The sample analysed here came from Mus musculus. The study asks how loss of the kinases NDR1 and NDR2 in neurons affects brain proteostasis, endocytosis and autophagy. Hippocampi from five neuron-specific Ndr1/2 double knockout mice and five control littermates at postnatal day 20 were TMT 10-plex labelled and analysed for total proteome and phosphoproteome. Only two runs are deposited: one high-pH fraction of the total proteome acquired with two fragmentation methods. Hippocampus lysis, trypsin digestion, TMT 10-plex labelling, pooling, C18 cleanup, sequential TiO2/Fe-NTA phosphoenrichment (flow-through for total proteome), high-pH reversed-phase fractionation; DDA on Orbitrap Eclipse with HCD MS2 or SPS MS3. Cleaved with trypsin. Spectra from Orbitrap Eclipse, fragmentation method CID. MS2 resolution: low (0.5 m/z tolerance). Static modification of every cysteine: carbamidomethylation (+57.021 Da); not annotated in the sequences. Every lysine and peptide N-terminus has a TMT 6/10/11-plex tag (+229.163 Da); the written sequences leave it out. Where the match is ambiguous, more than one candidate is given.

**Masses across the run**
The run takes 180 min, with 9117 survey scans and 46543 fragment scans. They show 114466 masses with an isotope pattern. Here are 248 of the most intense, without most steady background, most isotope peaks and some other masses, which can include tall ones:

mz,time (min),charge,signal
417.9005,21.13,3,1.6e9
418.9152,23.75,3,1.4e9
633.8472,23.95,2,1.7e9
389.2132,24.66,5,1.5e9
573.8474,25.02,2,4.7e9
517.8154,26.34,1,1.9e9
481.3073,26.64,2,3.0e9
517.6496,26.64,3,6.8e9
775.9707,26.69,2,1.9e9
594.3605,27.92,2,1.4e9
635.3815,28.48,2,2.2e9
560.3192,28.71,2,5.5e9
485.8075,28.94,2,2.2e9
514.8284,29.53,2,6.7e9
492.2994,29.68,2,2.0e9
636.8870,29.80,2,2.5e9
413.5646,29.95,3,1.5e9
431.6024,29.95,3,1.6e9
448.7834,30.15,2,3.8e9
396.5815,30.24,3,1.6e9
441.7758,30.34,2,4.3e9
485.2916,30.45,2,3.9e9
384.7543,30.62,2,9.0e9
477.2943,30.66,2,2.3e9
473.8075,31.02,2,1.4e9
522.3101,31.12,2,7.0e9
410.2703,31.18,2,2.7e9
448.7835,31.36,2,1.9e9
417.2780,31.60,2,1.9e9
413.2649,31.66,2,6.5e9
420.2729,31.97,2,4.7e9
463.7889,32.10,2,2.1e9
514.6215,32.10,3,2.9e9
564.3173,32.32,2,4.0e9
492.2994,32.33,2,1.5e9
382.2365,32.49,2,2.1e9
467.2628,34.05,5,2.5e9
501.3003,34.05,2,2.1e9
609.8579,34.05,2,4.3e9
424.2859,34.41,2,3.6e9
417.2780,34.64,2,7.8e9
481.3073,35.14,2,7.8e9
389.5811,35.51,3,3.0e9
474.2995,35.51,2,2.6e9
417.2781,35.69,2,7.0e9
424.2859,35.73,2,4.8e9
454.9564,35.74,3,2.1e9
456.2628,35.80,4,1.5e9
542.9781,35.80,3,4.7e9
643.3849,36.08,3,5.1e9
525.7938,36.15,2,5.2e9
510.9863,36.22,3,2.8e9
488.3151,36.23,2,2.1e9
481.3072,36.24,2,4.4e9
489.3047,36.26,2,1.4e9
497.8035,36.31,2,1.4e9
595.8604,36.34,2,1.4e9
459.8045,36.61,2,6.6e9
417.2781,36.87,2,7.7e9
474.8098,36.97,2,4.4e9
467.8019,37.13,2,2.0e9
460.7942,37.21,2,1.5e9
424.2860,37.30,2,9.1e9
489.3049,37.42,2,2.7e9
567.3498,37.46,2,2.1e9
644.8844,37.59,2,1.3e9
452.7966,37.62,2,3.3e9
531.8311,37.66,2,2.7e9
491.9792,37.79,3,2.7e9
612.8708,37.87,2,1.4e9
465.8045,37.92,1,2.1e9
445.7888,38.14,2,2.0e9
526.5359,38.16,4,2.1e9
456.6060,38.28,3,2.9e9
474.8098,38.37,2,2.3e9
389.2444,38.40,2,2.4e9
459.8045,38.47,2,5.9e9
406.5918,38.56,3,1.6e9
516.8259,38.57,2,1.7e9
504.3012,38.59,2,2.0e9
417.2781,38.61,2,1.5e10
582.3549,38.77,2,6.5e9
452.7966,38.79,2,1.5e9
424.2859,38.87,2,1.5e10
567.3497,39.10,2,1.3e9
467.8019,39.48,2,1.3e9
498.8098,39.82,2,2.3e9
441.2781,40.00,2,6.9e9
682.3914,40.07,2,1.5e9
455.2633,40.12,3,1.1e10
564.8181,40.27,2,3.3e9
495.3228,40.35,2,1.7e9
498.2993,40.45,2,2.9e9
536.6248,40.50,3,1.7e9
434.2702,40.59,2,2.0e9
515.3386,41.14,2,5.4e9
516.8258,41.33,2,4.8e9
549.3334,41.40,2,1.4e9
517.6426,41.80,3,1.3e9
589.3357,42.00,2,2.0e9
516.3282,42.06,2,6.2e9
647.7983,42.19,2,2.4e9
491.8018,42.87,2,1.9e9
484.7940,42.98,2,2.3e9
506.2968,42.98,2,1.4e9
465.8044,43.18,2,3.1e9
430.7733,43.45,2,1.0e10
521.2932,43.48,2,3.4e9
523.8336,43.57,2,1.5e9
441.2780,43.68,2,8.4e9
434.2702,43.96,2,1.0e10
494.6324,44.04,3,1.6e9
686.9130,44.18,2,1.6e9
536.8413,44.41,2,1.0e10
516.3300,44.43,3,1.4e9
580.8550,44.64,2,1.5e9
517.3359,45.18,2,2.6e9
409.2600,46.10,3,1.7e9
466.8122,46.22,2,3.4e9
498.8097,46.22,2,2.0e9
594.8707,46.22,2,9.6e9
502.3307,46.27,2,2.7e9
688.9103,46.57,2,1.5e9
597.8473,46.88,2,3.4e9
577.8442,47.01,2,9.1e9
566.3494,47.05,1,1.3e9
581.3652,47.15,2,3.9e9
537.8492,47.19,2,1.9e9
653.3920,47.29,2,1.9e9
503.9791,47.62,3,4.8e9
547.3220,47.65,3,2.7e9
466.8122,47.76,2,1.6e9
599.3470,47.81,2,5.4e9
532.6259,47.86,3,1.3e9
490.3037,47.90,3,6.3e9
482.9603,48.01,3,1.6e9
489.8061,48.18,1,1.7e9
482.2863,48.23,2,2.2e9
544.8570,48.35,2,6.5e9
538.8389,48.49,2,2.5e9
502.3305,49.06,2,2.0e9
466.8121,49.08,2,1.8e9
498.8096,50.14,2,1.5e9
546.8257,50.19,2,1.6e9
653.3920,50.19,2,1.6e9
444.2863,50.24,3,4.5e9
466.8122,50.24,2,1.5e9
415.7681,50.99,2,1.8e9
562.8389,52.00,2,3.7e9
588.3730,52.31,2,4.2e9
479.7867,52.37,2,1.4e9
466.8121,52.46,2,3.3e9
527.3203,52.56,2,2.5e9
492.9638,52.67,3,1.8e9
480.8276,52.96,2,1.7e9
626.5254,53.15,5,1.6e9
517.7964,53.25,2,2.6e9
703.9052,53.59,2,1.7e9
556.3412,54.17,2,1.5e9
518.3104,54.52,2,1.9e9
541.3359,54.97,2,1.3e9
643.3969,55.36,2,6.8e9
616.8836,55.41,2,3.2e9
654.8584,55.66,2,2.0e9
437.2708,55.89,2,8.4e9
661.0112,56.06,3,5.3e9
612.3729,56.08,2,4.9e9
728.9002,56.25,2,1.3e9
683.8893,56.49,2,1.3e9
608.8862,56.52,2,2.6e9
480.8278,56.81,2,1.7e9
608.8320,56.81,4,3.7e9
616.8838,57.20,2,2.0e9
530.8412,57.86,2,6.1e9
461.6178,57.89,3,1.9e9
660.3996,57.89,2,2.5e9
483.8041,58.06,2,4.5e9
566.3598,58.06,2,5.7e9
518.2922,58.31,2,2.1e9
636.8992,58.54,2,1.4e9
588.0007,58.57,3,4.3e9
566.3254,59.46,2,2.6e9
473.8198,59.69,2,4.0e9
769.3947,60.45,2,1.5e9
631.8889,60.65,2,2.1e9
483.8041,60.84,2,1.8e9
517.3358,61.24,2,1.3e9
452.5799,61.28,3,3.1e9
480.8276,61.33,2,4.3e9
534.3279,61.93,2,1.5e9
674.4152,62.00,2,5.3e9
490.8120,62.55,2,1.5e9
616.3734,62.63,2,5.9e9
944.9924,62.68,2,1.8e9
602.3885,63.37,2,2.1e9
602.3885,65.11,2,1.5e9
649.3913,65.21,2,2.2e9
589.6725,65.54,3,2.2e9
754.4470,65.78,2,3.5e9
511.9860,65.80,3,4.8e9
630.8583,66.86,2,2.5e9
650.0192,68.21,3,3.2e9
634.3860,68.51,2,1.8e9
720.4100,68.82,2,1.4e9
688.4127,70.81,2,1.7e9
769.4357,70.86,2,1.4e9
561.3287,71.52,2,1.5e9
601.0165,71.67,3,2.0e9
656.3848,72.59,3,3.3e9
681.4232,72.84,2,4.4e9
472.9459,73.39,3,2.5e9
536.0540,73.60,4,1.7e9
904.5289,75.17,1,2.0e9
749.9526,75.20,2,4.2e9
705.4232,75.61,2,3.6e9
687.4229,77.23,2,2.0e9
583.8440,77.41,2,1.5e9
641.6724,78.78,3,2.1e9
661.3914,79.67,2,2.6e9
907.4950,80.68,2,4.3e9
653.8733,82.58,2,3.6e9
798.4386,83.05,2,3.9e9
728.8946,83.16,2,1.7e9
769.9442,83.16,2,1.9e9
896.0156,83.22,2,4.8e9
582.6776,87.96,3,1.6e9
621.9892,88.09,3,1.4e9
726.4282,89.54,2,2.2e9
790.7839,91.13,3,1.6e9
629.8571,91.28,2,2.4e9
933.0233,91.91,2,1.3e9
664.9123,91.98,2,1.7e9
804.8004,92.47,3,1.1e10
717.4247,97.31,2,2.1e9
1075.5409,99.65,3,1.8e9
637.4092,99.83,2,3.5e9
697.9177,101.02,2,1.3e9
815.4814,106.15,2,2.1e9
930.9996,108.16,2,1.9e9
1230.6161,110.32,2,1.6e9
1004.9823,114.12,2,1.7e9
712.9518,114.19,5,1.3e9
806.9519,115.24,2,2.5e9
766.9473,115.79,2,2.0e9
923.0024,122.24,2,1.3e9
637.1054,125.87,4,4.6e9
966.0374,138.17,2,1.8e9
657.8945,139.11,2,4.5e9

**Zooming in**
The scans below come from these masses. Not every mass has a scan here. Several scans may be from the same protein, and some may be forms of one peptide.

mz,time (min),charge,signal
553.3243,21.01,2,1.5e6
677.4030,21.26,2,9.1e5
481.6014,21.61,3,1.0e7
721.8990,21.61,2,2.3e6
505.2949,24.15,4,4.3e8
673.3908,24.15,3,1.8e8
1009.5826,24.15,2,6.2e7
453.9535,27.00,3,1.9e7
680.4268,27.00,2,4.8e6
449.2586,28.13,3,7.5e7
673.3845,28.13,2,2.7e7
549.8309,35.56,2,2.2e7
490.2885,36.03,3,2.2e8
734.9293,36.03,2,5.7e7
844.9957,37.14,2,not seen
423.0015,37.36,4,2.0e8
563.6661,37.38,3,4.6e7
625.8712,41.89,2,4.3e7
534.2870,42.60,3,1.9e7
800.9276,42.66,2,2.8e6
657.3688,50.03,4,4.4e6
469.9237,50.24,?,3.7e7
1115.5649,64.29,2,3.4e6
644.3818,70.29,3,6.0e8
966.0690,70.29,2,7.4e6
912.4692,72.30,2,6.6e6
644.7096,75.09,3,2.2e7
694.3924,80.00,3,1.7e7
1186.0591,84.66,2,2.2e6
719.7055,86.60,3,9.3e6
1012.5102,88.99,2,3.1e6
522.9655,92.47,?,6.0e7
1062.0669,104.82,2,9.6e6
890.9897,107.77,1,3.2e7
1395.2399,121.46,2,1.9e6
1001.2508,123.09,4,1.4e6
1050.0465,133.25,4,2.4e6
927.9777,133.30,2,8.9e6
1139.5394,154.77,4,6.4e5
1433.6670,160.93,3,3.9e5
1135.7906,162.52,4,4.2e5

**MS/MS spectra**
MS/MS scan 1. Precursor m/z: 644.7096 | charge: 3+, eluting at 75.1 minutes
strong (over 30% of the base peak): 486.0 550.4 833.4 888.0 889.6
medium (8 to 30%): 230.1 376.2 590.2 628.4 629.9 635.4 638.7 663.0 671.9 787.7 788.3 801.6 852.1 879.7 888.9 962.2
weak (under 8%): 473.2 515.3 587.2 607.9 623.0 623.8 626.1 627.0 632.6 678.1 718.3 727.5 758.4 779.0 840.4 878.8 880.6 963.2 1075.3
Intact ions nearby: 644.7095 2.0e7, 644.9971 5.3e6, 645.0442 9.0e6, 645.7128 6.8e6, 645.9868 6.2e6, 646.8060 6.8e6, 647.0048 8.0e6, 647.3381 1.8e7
Peaks accounted for: 376.2 [y1], 486.0 [y6++], 550.4 [y7++], 607.9 [y8++], 671.9 [y9++], 801.6 [y12++], 590.2 [b4], 718.3 [b5], 833.4 [b6], 962.2 [b7], 1075.3 [b8], 779.0 [b12++], 515.3 [y2-NH3], 628.4 [y3-NH3], 727.5 [y4-NH3], 663.0 [y9-H2O++], 635.4 [b10-H2O++], 638.7 [parent-H2O+++], 963.2 [b7 iso1]
First choice: TSGN[Deamidated]QDEILVIRK - 95%

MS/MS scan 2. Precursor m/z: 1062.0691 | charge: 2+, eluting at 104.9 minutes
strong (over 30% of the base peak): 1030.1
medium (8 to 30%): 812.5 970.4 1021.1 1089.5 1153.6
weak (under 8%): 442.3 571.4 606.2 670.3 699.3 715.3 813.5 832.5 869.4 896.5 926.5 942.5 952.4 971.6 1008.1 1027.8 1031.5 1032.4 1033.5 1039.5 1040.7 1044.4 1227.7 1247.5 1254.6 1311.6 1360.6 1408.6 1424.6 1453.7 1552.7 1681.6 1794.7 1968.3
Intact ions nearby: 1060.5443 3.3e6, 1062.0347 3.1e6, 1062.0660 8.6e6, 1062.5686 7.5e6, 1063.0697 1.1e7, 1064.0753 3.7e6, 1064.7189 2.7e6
Peaks accounted for: 670.3 [y3], 896.5 [y5], 1153.6 [y7], 1254.6 [y8], 1311.6 [y9], 1424.6 [y10], 442.3 [b2], 571.4 [b3], 699.3 [b4], 812.5 [b5], 869.4 [b6], 970.4 [b7], 1227.7 [b9], 1453.7 [b11], 1039.5 [y6-NH3], 942.5 [a7], 813.5 [b5 iso1], 971.6 [b7 iso1]
First choice: VIEQLGTPCPEFM[Oxidation]K - 99%

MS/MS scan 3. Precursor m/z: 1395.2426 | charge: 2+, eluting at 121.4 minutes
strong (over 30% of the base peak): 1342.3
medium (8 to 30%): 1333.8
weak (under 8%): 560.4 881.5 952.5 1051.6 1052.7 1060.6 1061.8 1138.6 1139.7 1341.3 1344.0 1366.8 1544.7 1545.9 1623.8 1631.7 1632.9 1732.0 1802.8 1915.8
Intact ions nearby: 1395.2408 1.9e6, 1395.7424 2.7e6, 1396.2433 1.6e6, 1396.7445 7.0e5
Peaks accounted for: no assignments
First choice: none found

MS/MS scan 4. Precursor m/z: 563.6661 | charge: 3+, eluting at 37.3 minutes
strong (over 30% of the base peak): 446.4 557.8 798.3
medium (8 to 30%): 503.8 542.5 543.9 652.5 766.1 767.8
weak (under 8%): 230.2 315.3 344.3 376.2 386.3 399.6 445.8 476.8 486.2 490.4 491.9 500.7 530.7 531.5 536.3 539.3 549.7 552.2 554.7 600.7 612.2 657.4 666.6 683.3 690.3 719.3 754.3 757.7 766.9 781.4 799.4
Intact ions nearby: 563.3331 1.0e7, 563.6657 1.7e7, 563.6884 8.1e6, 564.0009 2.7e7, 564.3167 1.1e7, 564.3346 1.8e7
Peaks accounted for: 376.2 [y1], 446.4 [y5++], 503.8 [y6++], 652.5 [y9++], 386.3 [b1], 683.3 [b4], 798.3 [b5], 530.7 [b7++], 657.4 [b9++], 536.3 [b3-H2O], 557.8 [parent-H2O+++], 799.4 [b5 iso1]
First choice: RPAEDYVPRK - 99%

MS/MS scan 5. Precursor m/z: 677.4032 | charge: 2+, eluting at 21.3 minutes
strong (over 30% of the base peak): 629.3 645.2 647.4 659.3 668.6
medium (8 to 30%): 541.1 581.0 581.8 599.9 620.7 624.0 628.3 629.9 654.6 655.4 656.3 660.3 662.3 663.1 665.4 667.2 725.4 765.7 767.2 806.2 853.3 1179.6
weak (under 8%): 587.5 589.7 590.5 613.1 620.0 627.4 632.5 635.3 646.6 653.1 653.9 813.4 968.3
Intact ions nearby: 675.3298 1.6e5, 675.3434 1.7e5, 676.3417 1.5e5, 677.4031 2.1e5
Peaks accounted for: 541.1 [y4], 767.2 [y6], 587.5 [b1], 813.4 [b3], 1179.6 [b6], 590.5 [b6++], 653.1 [y5-NH3], 667.2 [b2-NH3], 668.6 [parent-H2O++]
First choice: KPETQHR - 70%

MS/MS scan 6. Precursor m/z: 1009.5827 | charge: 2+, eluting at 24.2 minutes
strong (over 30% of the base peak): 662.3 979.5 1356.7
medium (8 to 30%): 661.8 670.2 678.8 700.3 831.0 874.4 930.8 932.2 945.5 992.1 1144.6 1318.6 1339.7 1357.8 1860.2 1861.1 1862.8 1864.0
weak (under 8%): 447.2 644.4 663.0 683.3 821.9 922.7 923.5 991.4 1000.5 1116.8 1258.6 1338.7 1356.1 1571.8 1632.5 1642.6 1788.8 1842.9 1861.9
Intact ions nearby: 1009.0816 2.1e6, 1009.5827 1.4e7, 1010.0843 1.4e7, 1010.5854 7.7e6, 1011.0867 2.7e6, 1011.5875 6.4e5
Peaks accounted for: 447.2 [y2], 662.3 [y4], 874.4 [y6], 1318.6 [y8], 700.3 [b4], 1144.6 [b6], 1356.7 [b8], 678.8 [b8++], 1571.8 [b10], 821.9 [b11++], 644.4 [y4-H2O], 683.3 [b4-NH3], 1338.7 [b8-H2O], 1339.7 [b8-NH3], 1000.5 [parent-H2O++], 1357.8 [b8 iso1]
First choice: RQGESKPDSQAK - 99%

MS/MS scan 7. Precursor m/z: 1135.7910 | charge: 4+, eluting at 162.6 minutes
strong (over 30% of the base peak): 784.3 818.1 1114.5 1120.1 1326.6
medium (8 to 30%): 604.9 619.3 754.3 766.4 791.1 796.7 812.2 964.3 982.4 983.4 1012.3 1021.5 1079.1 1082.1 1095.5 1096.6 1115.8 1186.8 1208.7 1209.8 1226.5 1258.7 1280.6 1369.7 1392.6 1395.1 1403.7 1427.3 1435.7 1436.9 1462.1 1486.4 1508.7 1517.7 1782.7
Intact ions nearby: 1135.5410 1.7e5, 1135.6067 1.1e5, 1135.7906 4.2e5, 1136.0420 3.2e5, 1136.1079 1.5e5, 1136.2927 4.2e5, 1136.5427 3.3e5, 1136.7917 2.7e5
Peaks accounted for: 1226.5 [y20++], 818.1 [y20+++], 1392.6 [y23++], 1435.7 [y24++], 1186.8 [y30+++], 1258.7 [y32+++], 619.3 [b3], 766.4 [b4], 982.4 [b6], 1095.5 [b7], 1208.7 [b8], 604.9 [b8++], 1782.7 [b29++], 964.3 [b6-H2O], 983.4 [b6 iso1], 1096.6 [b7 iso1], 1209.8 [b8 iso1]
First choice: EFIFSELLANLYSCGDQNTLM[Oxidation]EESAEQAQRRDEMLR with an M+1 precursor - 30%; else EFIFSELLANLYSCGDQNTLMEESAEQAQRRDEM[Oxidation]LR with an M+1 precursor - 20%

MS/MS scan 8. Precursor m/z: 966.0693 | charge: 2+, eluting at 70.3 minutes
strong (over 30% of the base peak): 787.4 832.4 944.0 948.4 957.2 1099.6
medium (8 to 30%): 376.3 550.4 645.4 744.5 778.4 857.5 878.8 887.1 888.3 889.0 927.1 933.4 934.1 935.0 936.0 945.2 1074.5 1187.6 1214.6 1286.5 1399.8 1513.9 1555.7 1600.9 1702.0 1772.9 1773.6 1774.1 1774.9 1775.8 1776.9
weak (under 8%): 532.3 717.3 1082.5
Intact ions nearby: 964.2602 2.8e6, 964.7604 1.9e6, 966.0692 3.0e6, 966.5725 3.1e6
Peaks accounted for: 376.3 [y1], 532.3 [y2], 645.4 [y3], 744.5 [y4], 857.5 [y5], 1099.6 [y7], 550.4 [y7++], 1214.6 [y8], 1513.9 [y11], 1600.9 [y12], 717.3 [b5], 832.4 [b6], 1074.5 [b8], 1187.6 [b9], 1286.5 [b10], 1399.8 [b11], 1555.7 [b12], 778.4 [b12++], 1082.5 [y7-NH3], 933.4 [a7], 957.2 [parent-H2O++]
First choice: TSGNQDEILVIRK - 99%

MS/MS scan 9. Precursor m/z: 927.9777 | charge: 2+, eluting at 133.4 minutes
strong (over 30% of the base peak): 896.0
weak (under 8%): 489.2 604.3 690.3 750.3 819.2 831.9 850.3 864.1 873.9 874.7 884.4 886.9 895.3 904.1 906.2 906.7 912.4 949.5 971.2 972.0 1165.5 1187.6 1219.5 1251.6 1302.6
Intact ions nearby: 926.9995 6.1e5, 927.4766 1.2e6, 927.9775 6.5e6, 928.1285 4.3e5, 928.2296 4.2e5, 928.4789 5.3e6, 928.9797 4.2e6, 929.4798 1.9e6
Peaks accounted for: 690.3 [y6], 1251.6 [y11], 489.2 [b2], 604.3 [b3], 850.3 [b5], 1165.5 [b8]
First choice: CVDM[Oxidation]VVSELTSTIR - 90%

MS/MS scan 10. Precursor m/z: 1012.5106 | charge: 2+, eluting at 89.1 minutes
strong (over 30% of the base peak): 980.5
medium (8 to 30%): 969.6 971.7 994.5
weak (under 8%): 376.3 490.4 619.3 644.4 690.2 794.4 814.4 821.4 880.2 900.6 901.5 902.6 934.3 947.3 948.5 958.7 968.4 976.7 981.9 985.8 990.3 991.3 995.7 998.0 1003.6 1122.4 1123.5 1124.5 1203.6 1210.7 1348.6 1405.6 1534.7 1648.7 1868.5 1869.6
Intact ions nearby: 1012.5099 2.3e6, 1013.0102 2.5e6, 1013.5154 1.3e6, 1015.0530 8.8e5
Peaks accounted for: 376.3 [y1], 619.3 [y3], 821.4 [y5], 934.3 [y6], 1348.6 [y9], 976.7 [b6], 1203.6 [b8], 1405.6 [b10], 1648.7 [b12], 948.5 [a6], 1003.6 [parent-H2O++]
First choice: LGEM[Oxidation]WNNLSDNEK - 90%

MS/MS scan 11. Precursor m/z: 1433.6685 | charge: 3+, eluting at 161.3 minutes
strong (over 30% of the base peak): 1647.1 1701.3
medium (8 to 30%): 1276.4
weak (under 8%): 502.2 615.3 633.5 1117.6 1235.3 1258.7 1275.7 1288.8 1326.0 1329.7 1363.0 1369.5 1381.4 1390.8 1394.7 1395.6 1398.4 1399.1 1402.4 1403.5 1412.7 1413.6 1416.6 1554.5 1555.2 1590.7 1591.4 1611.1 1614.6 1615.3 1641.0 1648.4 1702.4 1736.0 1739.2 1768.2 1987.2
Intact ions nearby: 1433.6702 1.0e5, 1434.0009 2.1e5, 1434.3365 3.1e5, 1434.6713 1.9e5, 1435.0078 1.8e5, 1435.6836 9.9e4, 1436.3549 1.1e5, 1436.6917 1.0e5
Peaks accounted for: no assignments
First choice: no peptide assigned

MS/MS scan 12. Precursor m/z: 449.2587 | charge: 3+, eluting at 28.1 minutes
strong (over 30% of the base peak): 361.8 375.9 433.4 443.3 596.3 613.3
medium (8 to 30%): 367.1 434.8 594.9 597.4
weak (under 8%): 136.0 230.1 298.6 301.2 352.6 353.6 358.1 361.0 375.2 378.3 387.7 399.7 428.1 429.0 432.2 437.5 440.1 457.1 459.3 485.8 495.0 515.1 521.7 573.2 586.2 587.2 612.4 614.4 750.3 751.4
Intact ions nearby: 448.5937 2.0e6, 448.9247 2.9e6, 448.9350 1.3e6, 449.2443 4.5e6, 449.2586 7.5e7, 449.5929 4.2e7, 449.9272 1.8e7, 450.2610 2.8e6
Peaks accounted for: 433.4 [y2], 596.3 [y3], 495.0 [y7++], 459.3 [b2], 613.3 [b4], 750.3 [b5], 375.9 [b5++], 457.1 [b6++], 367.1 [y4++ or b5-H2O++], 443.3 [parent-H2O+++], 597.4 [y3 iso1], 614.4 [b4 iso1], 751.4 [b5 iso1]
First choice: QTPGHYGK - 99%

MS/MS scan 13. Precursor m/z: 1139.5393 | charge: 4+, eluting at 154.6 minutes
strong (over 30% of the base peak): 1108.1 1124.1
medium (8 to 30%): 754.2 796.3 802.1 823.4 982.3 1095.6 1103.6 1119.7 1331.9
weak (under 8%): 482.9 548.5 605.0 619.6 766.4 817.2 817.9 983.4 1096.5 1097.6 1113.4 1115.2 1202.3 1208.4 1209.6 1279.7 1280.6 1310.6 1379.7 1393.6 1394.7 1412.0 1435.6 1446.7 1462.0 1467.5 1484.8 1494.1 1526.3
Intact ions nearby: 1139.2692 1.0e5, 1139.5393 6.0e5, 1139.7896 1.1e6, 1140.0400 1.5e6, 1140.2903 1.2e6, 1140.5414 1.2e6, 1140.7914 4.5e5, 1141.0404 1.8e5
Peaks accounted for: 1119.7 [y8], 823.4 [y20+++], 766.4 [b4], 982.3 [b6], 1095.6 [b7], 1279.7 [b9], 1393.6 [b10], 754.2 [b11++], 983.4 [b6 iso1], 1096.5 [b7 iso1], 1280.6 [b9 iso1], 1394.7 [b10 iso1]
First choice: EFIFSELLANLYSCGDQNTLM[Oxidation]EESAEQAQRRDEM[Oxidation]LR - 90%

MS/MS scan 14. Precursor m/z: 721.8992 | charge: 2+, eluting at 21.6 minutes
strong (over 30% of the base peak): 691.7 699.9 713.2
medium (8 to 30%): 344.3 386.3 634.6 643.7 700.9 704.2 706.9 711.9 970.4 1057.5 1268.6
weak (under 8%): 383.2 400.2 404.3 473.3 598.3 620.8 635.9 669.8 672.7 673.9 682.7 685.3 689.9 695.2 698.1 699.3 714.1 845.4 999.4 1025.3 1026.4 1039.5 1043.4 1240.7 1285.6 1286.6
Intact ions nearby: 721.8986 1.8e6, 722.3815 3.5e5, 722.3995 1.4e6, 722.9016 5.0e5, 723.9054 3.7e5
Peaks accounted for: 400.2 [y3], 598.3 [y5], 685.3 [y6], 970.4 [y9], 1057.5 [y10], 386.3 [b1], 473.3 [b2], 845.4 [b6], 1043.4 [b8], 1268.6 [b10], 634.6 [b10++], 383.2 [y3-NH3], 1039.5 [y10-H2O], 1026.4 [b8-NH3], 1240.7 [a10], 713.2 [parent-H2O++]
First choice: RSPTSSPTPQR - 99%

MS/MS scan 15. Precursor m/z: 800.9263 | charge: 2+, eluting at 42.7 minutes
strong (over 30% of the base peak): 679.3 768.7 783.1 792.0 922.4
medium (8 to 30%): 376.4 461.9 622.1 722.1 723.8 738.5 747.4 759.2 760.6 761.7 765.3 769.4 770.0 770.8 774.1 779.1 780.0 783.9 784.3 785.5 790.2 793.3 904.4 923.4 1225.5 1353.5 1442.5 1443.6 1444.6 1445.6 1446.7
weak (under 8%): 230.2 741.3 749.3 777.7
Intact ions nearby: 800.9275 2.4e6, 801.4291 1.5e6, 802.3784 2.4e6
Peaks accounted for: 376.4 [y1], 793.3 [y5], 922.4 [y6], 461.9 [y6++], 679.3 [b4], 1225.5 [b9], 904.4 [y6-H2O], 790.2 [b5-H2O], 792.0 [parent-H2O++], 923.4 [y6 iso1]
First choice: GNYDEGFGRK - 90%

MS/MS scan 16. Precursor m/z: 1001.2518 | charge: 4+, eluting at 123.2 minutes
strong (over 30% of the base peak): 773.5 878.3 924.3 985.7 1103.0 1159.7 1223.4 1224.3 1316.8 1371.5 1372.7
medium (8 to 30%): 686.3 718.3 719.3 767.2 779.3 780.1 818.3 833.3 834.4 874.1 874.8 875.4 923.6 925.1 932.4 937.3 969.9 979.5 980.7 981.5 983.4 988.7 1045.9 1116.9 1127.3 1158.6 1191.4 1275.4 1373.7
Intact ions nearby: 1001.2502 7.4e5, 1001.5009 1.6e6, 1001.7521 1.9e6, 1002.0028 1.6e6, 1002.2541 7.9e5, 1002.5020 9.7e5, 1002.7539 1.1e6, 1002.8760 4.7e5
Peaks accounted for: 718.3 [y5], 833.3 [y6], 932.4 [y7], 1371.5 [y12], 686.3 [y12++], 779.3 [y13++], 874.8 [b14++], 924.3 [b15++], 1045.9 [b17++], 1103.0 [b18++], 1223.4 [b20++]
First choice: IETAAM[Oxidation]DGTLRETLVQDNIQWPTGLAVDYHNER - 90%

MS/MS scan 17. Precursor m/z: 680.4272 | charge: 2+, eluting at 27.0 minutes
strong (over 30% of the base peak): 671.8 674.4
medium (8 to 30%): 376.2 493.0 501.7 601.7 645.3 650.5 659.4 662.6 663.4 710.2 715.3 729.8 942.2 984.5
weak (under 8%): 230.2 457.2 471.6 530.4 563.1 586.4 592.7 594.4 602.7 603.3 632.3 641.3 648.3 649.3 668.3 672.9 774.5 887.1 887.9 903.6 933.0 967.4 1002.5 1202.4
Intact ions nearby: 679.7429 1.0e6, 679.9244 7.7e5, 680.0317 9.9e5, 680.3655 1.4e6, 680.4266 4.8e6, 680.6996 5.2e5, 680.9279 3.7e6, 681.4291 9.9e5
Peaks accounted for: 376.2 [y1], 645.3 [y3], 774.5 [y4], 903.6 [y5], 530.4 [y6++], 457.2 [b2], 586.4 [b3], 715.3 [b4], 984.5 [b6], 493.0 [b6++], 671.8 [parent-H2O++]
First choice: AREELRK - 95%

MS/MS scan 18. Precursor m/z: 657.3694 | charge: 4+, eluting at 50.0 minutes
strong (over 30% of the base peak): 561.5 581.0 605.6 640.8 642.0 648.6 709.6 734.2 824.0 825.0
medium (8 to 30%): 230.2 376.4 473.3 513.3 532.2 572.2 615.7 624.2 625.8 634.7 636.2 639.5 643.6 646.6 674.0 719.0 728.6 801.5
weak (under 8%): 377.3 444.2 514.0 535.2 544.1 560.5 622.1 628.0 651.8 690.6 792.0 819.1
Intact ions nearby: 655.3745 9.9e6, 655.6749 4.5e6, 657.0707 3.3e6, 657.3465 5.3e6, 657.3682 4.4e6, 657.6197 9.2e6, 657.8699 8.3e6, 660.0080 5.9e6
Peaks accounted for: 376.4 [y1], 473.3 [y2], 728.6 [y4], 513.3 [y7++], 605.6 [y9++], 640.8 [y10++], 690.6 [y11++], 734.2 [y12++], 444.2 [b2], 581.0 [b8++], 674.0 [b10++], 709.6 [b11++], 801.5 [b13++], 719.0 [b18+++]
First choice: VDRETNTDSVAPSPTVVRPK - 99%

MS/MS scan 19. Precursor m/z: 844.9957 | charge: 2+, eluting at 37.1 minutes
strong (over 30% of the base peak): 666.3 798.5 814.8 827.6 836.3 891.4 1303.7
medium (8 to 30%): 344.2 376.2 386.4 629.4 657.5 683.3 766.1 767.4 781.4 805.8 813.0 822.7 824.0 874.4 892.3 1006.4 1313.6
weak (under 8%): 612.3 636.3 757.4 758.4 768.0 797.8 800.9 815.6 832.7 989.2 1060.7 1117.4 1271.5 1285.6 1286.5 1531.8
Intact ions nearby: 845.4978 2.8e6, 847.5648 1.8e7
Same neutral mass as scan 4, in a different charge state and at about the same time. The peaks in common include scan 4's b1, b4, b5, b9++ and y1.
Peaks accounted for: 376.2 [y1], 629.4 [y3], 891.4 [y5], 1006.4 [y6], 1303.7 [y9], 386.4 [b1], 683.3 [b4], 798.5 [b5], 1060.7 [b7], 1313.6 [b9], 657.5 [b9++], 612.3 [y3-NH3], 874.4 [y5-NH3], 1117.4 [y7-H2O], 1286.5 [y9-NH3], 666.3 [b4-NH3], 781.4 [b5-NH3], 836.3 [parent-H2O++], 892.3 [y5 iso1]
First choice: RPAEDYVPRK - 99%

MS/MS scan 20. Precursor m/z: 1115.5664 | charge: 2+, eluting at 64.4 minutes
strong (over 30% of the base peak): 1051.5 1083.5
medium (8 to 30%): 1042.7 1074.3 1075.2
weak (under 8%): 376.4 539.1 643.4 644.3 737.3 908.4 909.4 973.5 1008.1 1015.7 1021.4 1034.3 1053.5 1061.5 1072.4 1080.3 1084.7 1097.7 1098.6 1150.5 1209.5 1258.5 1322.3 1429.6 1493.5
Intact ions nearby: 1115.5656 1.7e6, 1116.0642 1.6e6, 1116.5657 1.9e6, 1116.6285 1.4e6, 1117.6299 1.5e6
Peaks accounted for: 737.3 [y4], 908.4 [y6], 1021.4 [y7], 1150.5 [y8], 1080.3 [b8], 1209.5 [b9], 1493.5 [b12], 909.4 [y6 iso1]
First choice: M[Oxidation]TNGAM[Oxidation]NVEIGNPTYK - 90%

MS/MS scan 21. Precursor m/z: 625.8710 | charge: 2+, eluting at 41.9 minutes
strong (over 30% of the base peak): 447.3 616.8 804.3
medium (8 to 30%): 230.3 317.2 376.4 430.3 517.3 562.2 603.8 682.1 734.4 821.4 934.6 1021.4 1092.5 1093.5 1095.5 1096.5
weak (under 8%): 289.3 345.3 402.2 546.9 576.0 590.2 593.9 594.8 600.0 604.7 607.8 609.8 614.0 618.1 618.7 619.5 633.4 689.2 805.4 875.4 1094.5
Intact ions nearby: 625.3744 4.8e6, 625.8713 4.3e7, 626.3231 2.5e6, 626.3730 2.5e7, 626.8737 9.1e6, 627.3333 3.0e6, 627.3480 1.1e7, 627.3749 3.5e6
Peaks accounted for: 376.4 [y1], 447.3 [y2], 821.4 [y5], 934.6 [y6], 317.2 [b1], 430.3 [b2], 804.3 [b5], 875.4 [b6], 289.3 [a1], 402.2 [a2], 616.8 [parent-H2O++], 805.4 [b5 iso1]
First choice: SLWMGAK - 30%; else SP[Oxidation]SVSTAK - 30%

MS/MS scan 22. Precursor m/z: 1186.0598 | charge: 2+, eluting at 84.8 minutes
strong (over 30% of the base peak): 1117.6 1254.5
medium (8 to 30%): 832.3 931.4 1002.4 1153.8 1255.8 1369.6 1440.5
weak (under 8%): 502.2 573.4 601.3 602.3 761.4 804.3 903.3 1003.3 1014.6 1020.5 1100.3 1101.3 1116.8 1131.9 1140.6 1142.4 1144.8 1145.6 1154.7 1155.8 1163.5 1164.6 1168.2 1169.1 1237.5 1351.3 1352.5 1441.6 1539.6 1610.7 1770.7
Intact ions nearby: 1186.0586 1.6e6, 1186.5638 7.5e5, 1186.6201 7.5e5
Peaks accounted for: 1140.6 [y8], 1254.5 [y10], 1369.6 [y11], 1440.5 [y12], 1539.6 [y13], 1610.7 [y14], 1770.7 [y15], 502.2 [b3], 601.3 [b4], 761.4 [b5], 832.3 [b6], 931.4 [b7], 1002.4 [b8], 1117.6 [b9], 1237.5 [y10-NH3], 1352.5 [y11-NH3], 573.4 [a4], 804.3 [a6], 903.3 [a7], 602.3 [b4 iso1], 1003.3 [b8 iso1], 1441.6 [y12 iso1]
First choice: GTNVCAVAN[Deamidated]GGCQQLCLYR - 90%

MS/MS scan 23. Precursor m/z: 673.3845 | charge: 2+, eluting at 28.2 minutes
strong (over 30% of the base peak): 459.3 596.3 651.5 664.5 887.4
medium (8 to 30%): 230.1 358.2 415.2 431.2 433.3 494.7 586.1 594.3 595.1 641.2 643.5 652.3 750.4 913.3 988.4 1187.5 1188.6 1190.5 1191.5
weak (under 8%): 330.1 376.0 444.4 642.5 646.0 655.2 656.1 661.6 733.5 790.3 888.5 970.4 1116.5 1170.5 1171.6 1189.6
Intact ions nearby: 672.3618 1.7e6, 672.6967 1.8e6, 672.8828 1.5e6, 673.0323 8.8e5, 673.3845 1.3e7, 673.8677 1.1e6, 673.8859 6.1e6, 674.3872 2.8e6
Same neutral mass as scan 12, at another charge and at about the same time. Recurring here: scan 12's b2, b5, y2, y3 and y7++.
Peaks accounted for: 433.3 [y2], 596.3 [y3], 790.3 [y5], 887.4 [y6], 444.4 [y6++], 988.4 [y7], 494.7 [y7++], 358.2 [b1], 459.3 [b2], 750.4 [b5], 913.3 [b6], 415.2 [y2-H2O], 330.1 [a1], 431.2 [a2], 664.5 [parent-H2O++], 888.5 [y6 iso1]
First choice: QTPGHYGK - 99%

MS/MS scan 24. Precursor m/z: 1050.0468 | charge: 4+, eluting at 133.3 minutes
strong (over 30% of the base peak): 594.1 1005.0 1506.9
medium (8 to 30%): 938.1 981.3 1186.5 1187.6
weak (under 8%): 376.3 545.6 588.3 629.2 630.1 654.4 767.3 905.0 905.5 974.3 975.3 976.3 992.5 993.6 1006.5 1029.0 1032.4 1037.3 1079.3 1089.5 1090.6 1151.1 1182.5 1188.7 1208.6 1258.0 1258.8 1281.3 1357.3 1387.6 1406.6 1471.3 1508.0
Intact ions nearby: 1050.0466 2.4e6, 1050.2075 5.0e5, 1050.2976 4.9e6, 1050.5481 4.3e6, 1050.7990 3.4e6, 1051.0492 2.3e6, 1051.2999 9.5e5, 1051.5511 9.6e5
Peaks accounted for: 992.5 [y6], 1089.5 [y7], 545.6 [y7++], 1186.5 [y8], 594.1 [y8++], 1208.6 [b18++], 905.0 [b21+++], 938.1 [b22+++], 981.3 [b23+++], 1005.0 [b24+++], 993.6 [y6 iso1], 1090.6 [y7 iso1], 1187.6 [y8 iso1]
First choice: RISVDDALQHPYINVWYDPAEVEAPPPQIYDK - 90%

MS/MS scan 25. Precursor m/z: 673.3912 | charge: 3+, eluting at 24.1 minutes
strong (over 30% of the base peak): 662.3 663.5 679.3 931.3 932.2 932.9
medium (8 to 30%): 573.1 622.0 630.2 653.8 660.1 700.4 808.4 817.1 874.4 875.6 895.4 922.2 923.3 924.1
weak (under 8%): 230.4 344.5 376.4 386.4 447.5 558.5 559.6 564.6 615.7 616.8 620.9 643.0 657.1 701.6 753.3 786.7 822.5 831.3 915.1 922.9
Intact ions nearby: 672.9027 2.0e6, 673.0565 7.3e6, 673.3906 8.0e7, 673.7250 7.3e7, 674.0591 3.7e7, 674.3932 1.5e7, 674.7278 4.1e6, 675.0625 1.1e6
The same neutral mass as scan 6, at another charge and at about the same time. Shared peaks include scan 6's b4, b8++, y4 and y6.
Peaks accounted for: 662.3 [y4], 874.4 [y6], 660.1 [y8++], 817.1 [y11++], 386.4 [b1], 700.4 [b4], 573.1 [b6++], 679.3 [b8++], 786.7 [b10++], 808.4 [y11-NH3++ or y11-H2O++], 701.6 [b4 iso1]
First choice: RQGESKPDSQAK - 99%

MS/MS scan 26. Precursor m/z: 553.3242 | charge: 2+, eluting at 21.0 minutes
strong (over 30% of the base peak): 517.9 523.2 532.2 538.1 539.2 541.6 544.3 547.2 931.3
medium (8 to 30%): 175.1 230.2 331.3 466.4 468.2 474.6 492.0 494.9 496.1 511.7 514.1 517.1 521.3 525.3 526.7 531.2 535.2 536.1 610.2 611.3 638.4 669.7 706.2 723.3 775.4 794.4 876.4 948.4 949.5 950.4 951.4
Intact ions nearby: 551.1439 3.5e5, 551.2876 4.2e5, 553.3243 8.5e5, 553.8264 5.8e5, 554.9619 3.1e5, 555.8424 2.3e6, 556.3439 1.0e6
Peaks accounted for: 175.1 [y1], 638.4 [y6], 775.4 [y7], 331.3 [b1], 468.2 [b2], 723.3 [b5], 794.4 [b6], 931.3 [b7], 466.4 [b7++], 544.3 [parent-H2O++]
First choice: THVGVAHR - 99%

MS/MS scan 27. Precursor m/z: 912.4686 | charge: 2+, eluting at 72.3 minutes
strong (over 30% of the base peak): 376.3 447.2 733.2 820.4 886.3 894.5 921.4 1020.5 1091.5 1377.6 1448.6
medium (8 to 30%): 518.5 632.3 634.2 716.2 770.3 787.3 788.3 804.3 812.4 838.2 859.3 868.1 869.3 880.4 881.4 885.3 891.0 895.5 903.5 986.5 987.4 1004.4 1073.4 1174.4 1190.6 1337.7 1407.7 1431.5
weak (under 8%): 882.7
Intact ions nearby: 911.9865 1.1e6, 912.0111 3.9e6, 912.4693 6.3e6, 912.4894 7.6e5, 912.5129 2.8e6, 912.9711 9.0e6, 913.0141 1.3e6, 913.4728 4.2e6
Peaks accounted for: 376.3 [y1], 447.2 [y2], 518.5 [y3], 733.2 [y6], 1190.6 [y10], 1337.7 [y11], 634.2 [b3], 1091.5 [b7], 1377.6 [b11], 1448.6 [b12], 1073.4 [b7-H2O], 1431.5 [b12-NH3], 903.5 [parent-H2O++]
First choice: QEM[Oxidation]GREDSGAAAK - 99%

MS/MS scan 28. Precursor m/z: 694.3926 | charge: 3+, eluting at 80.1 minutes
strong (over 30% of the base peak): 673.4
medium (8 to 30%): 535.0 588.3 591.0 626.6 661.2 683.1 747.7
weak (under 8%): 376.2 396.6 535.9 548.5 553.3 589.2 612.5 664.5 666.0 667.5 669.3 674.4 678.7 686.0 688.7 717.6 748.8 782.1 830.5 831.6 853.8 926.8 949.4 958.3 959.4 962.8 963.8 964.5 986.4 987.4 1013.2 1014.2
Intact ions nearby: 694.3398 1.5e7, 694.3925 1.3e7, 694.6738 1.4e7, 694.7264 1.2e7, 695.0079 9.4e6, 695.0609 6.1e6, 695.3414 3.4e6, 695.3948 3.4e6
Peaks accounted for: 376.2 [y1], 588.3 [y3], 830.5 [y5], 548.5 [y8++], 591.0 [b9++], 626.6 [b10++], 683.1 [b11++], 747.7 [b12++], 553.3 [b8-H2O++], 589.2 [y3 iso1], 831.6 [y5 iso1]
First choice: LNEVITSHGAIEPDK - 99%

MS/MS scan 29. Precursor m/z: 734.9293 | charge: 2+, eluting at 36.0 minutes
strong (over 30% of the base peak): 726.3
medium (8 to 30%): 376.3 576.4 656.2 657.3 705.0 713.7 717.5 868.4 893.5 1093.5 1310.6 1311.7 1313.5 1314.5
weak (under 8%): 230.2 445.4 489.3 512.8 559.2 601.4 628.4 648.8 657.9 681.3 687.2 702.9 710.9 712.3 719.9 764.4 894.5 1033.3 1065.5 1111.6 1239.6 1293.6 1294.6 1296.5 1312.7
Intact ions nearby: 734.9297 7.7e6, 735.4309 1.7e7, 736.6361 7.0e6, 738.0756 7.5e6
Peaks accounted for: 376.3 [y1], 489.3 [y2], 576.4 [y3], 868.4 [y5], 512.8 [y6++], 445.4 [b2], 601.4 [b3], 764.4 [b4], 893.5 [b5], 1093.5 [b7], 1065.5 [a7], 726.3 [parent-H2O++], 894.5 [b5 iso1]
First choice: SQRYESLK - 99%

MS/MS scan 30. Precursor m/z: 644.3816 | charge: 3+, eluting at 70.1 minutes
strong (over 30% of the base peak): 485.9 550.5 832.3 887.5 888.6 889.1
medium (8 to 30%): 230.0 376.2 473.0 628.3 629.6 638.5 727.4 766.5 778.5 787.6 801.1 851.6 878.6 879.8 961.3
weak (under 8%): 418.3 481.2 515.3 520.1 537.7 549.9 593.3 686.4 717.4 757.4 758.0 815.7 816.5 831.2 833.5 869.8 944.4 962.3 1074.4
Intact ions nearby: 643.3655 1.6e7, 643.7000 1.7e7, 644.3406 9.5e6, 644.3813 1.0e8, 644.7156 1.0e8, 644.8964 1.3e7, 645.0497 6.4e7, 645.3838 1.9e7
Same neutral mass as scan 8, in a different charge state and at about the same time. The peaks in common include scan 8's b5, b6, b8, b12++, y1 and y7++.
Peaks accounted for: 376.2 [y1], 485.9 [y6++], 550.5 [y7++], 757.4 [y11++], 801.1 [y12++], 418.3 [b2], 717.4 [b5], 832.3 [b6], 961.3 [b7], 481.2 [b7++], 1074.4 [b8], 537.7 [b8++], 778.5 [b12++], 515.3 [y2-NH3], 628.3 [y3-NH3], 727.4 [y4-NH3], 944.4 [b7-NH3], 638.5 [parent-H2O+++], 833.5 [b6 iso1], 962.3 [b7 iso1]
First choice: TSGNQDEILVIRK - 99%

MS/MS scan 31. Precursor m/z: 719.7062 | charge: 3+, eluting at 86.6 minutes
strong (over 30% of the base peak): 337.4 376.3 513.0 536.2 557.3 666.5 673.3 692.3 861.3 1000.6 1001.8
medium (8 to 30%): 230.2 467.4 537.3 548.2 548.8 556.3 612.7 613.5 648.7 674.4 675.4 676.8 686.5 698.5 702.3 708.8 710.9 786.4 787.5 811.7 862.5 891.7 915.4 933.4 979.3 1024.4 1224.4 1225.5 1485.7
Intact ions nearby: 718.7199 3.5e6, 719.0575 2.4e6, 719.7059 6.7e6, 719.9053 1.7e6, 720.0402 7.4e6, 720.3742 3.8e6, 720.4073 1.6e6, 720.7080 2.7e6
Peaks accounted for: 376.3 [y1], 536.2 [y2], 673.3 [y3], 337.4 [y3++], 786.4 [y4], 933.4 [y5], 467.4 [y5++], 648.7 [y8++], 861.3 [b6], 1024.4 [b7], 513.0 [b7++], 548.2 [b8++], 1224.4 [b9], 612.7 [b9++], 686.5 [b10++], 811.7 [b12++], 891.7 [b13++], 915.4 [y5-H2O or y13++], 537.3 [y2 iso1], 674.4 [y3 iso1], 787.5 [y4 iso1], 862.5 [b6 iso1]
First choice: VNSTTEYAEFLHCK - 99%

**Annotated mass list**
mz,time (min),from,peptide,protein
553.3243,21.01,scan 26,THVGVAHR,Ccdc92
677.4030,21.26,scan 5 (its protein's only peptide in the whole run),KPETQHR (uncertain),"Srpk1, if the peptide is right (rests on one peptide)"
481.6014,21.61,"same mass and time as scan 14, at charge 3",RSPTSSPTPQR,Dnm1
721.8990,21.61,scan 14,RSPTSSPTPQR,Dnm1
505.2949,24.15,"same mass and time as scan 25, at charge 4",RQGESKPDSQAK,Tceal3 (or a close relative)
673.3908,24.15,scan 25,RQGESKPDSQAK,Tceal3 (or a close relative)
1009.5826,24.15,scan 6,RQGESKPDSQAK,Tceal3 (or a close relative)
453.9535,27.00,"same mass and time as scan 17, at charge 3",AREELRK,a variant or close relative of Tceal3
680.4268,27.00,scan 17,AREELRK,a variant or close relative of Tceal3
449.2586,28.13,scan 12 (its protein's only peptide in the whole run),QTPGHYGK,Shisa6 (rests on one peptide)
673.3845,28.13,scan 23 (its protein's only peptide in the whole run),QTPGHYGK,Shisa6 (rests on one peptide)
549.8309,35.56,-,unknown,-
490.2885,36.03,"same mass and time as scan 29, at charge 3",SQRYESLK,Rpl29
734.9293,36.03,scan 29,SQRYESLK,Rpl29
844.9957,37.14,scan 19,RPAEDYVPRK,Tceal3 (or a close relative)
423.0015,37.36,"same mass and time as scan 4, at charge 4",RPAEDYVPRK,Tceal3 (or a close relative)
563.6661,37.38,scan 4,RPAEDYVPRK,Tceal3 (or a close relative)
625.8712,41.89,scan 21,SLWMGAK (only a guess),-
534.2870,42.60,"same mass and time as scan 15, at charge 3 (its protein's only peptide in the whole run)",GNYDEGFGRK,Limd2 (rests on one peptide)
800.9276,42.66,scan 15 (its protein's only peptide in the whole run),GNYDEGFGRK,Limd2 (rests on one peptide)
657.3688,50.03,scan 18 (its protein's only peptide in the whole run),VDRETNTDSVAPSPTVVRPK,Wwc1 (rests on one peptide)
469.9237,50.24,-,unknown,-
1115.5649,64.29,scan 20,M[Oxidation]TNGAM[Oxidation]NVEIGNPTYK,Lrp1
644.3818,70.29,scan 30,TSGNQDEILVIRK,Dnm1
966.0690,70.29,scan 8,TSGNQDEILVIRK,Dnm1
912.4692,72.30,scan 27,QEM[Oxidation]GREDSGAAAK,Usp8
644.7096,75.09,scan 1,TSGN[Deamidated]QDEILVIRK,Dnm1
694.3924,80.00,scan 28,LNEVITSHGAIEPDK,Nmt2
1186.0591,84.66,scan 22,GTNVCAVAN[Deamidated]GGCQQLCLYR,Lrp1
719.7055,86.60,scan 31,VNSTTEYAEFLHCK,Dnm1
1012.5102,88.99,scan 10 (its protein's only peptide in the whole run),LGEM[Oxidation]WNNLSDNEK,Hmgb3 (rests on one peptide)
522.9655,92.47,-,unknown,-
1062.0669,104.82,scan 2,VIEQLGTPCPEFM[Oxidation]K,Mapk10 (or a close relative)
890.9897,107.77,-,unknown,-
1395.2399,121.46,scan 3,unknown,-
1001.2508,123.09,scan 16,IETAAM[Oxidation]DGTLRETLVQDNIQWPTGLAVDYHNER,Lrp1
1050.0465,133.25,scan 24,RISVDDALQHPYINVWYDPAEVEAPPPQIYDK,Mapk10
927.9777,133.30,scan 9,CVDM[Oxidation]VVSELTSTIR,a variant or close relative of Dnm1
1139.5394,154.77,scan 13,EFIFSELLANLYSCGDQNTLM[Oxidation]EESAEQAQRRDEM[Oxidation]LR,Dnm1
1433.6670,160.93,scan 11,unknown,-
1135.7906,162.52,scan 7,EFIFSELLANLYSCGDQNTLM[Oxidation]EESAEQAQRRDEMLR with an M+1 precursor (only a guess),"Dnm1, if the peptide is right"

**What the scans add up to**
- Scans 1, 8, 9, 13, 14, 30 and 31: 5 peptides of Dynamin-1 (Dnm1, P39053) or of its close relatives. Scan 7 may belong here too.
- Scans 2 and 24: 2 peptides of Mitogen-activated protein kinase 10 (Mapk10, Q61831). These scans cover residues 275-288 and 347-378 of its 464 residues. 1 of the peptides could also come from a close relative.
- Scans 4, 6, 17, 19 and 25: 3 peptides of Transcription elongation factor A protein-like 3 (Tceal3, Q8R0A5) or of its close relatives.
- Scans 16, 20 and 22: 3 peptides of Prolow-density lipoprotein receptor-related protein 1 (Lrp1, Q91ZX7). These scans cover residues 2156-2174, 4027-4059 and 4460-4475 of its 4545 residues.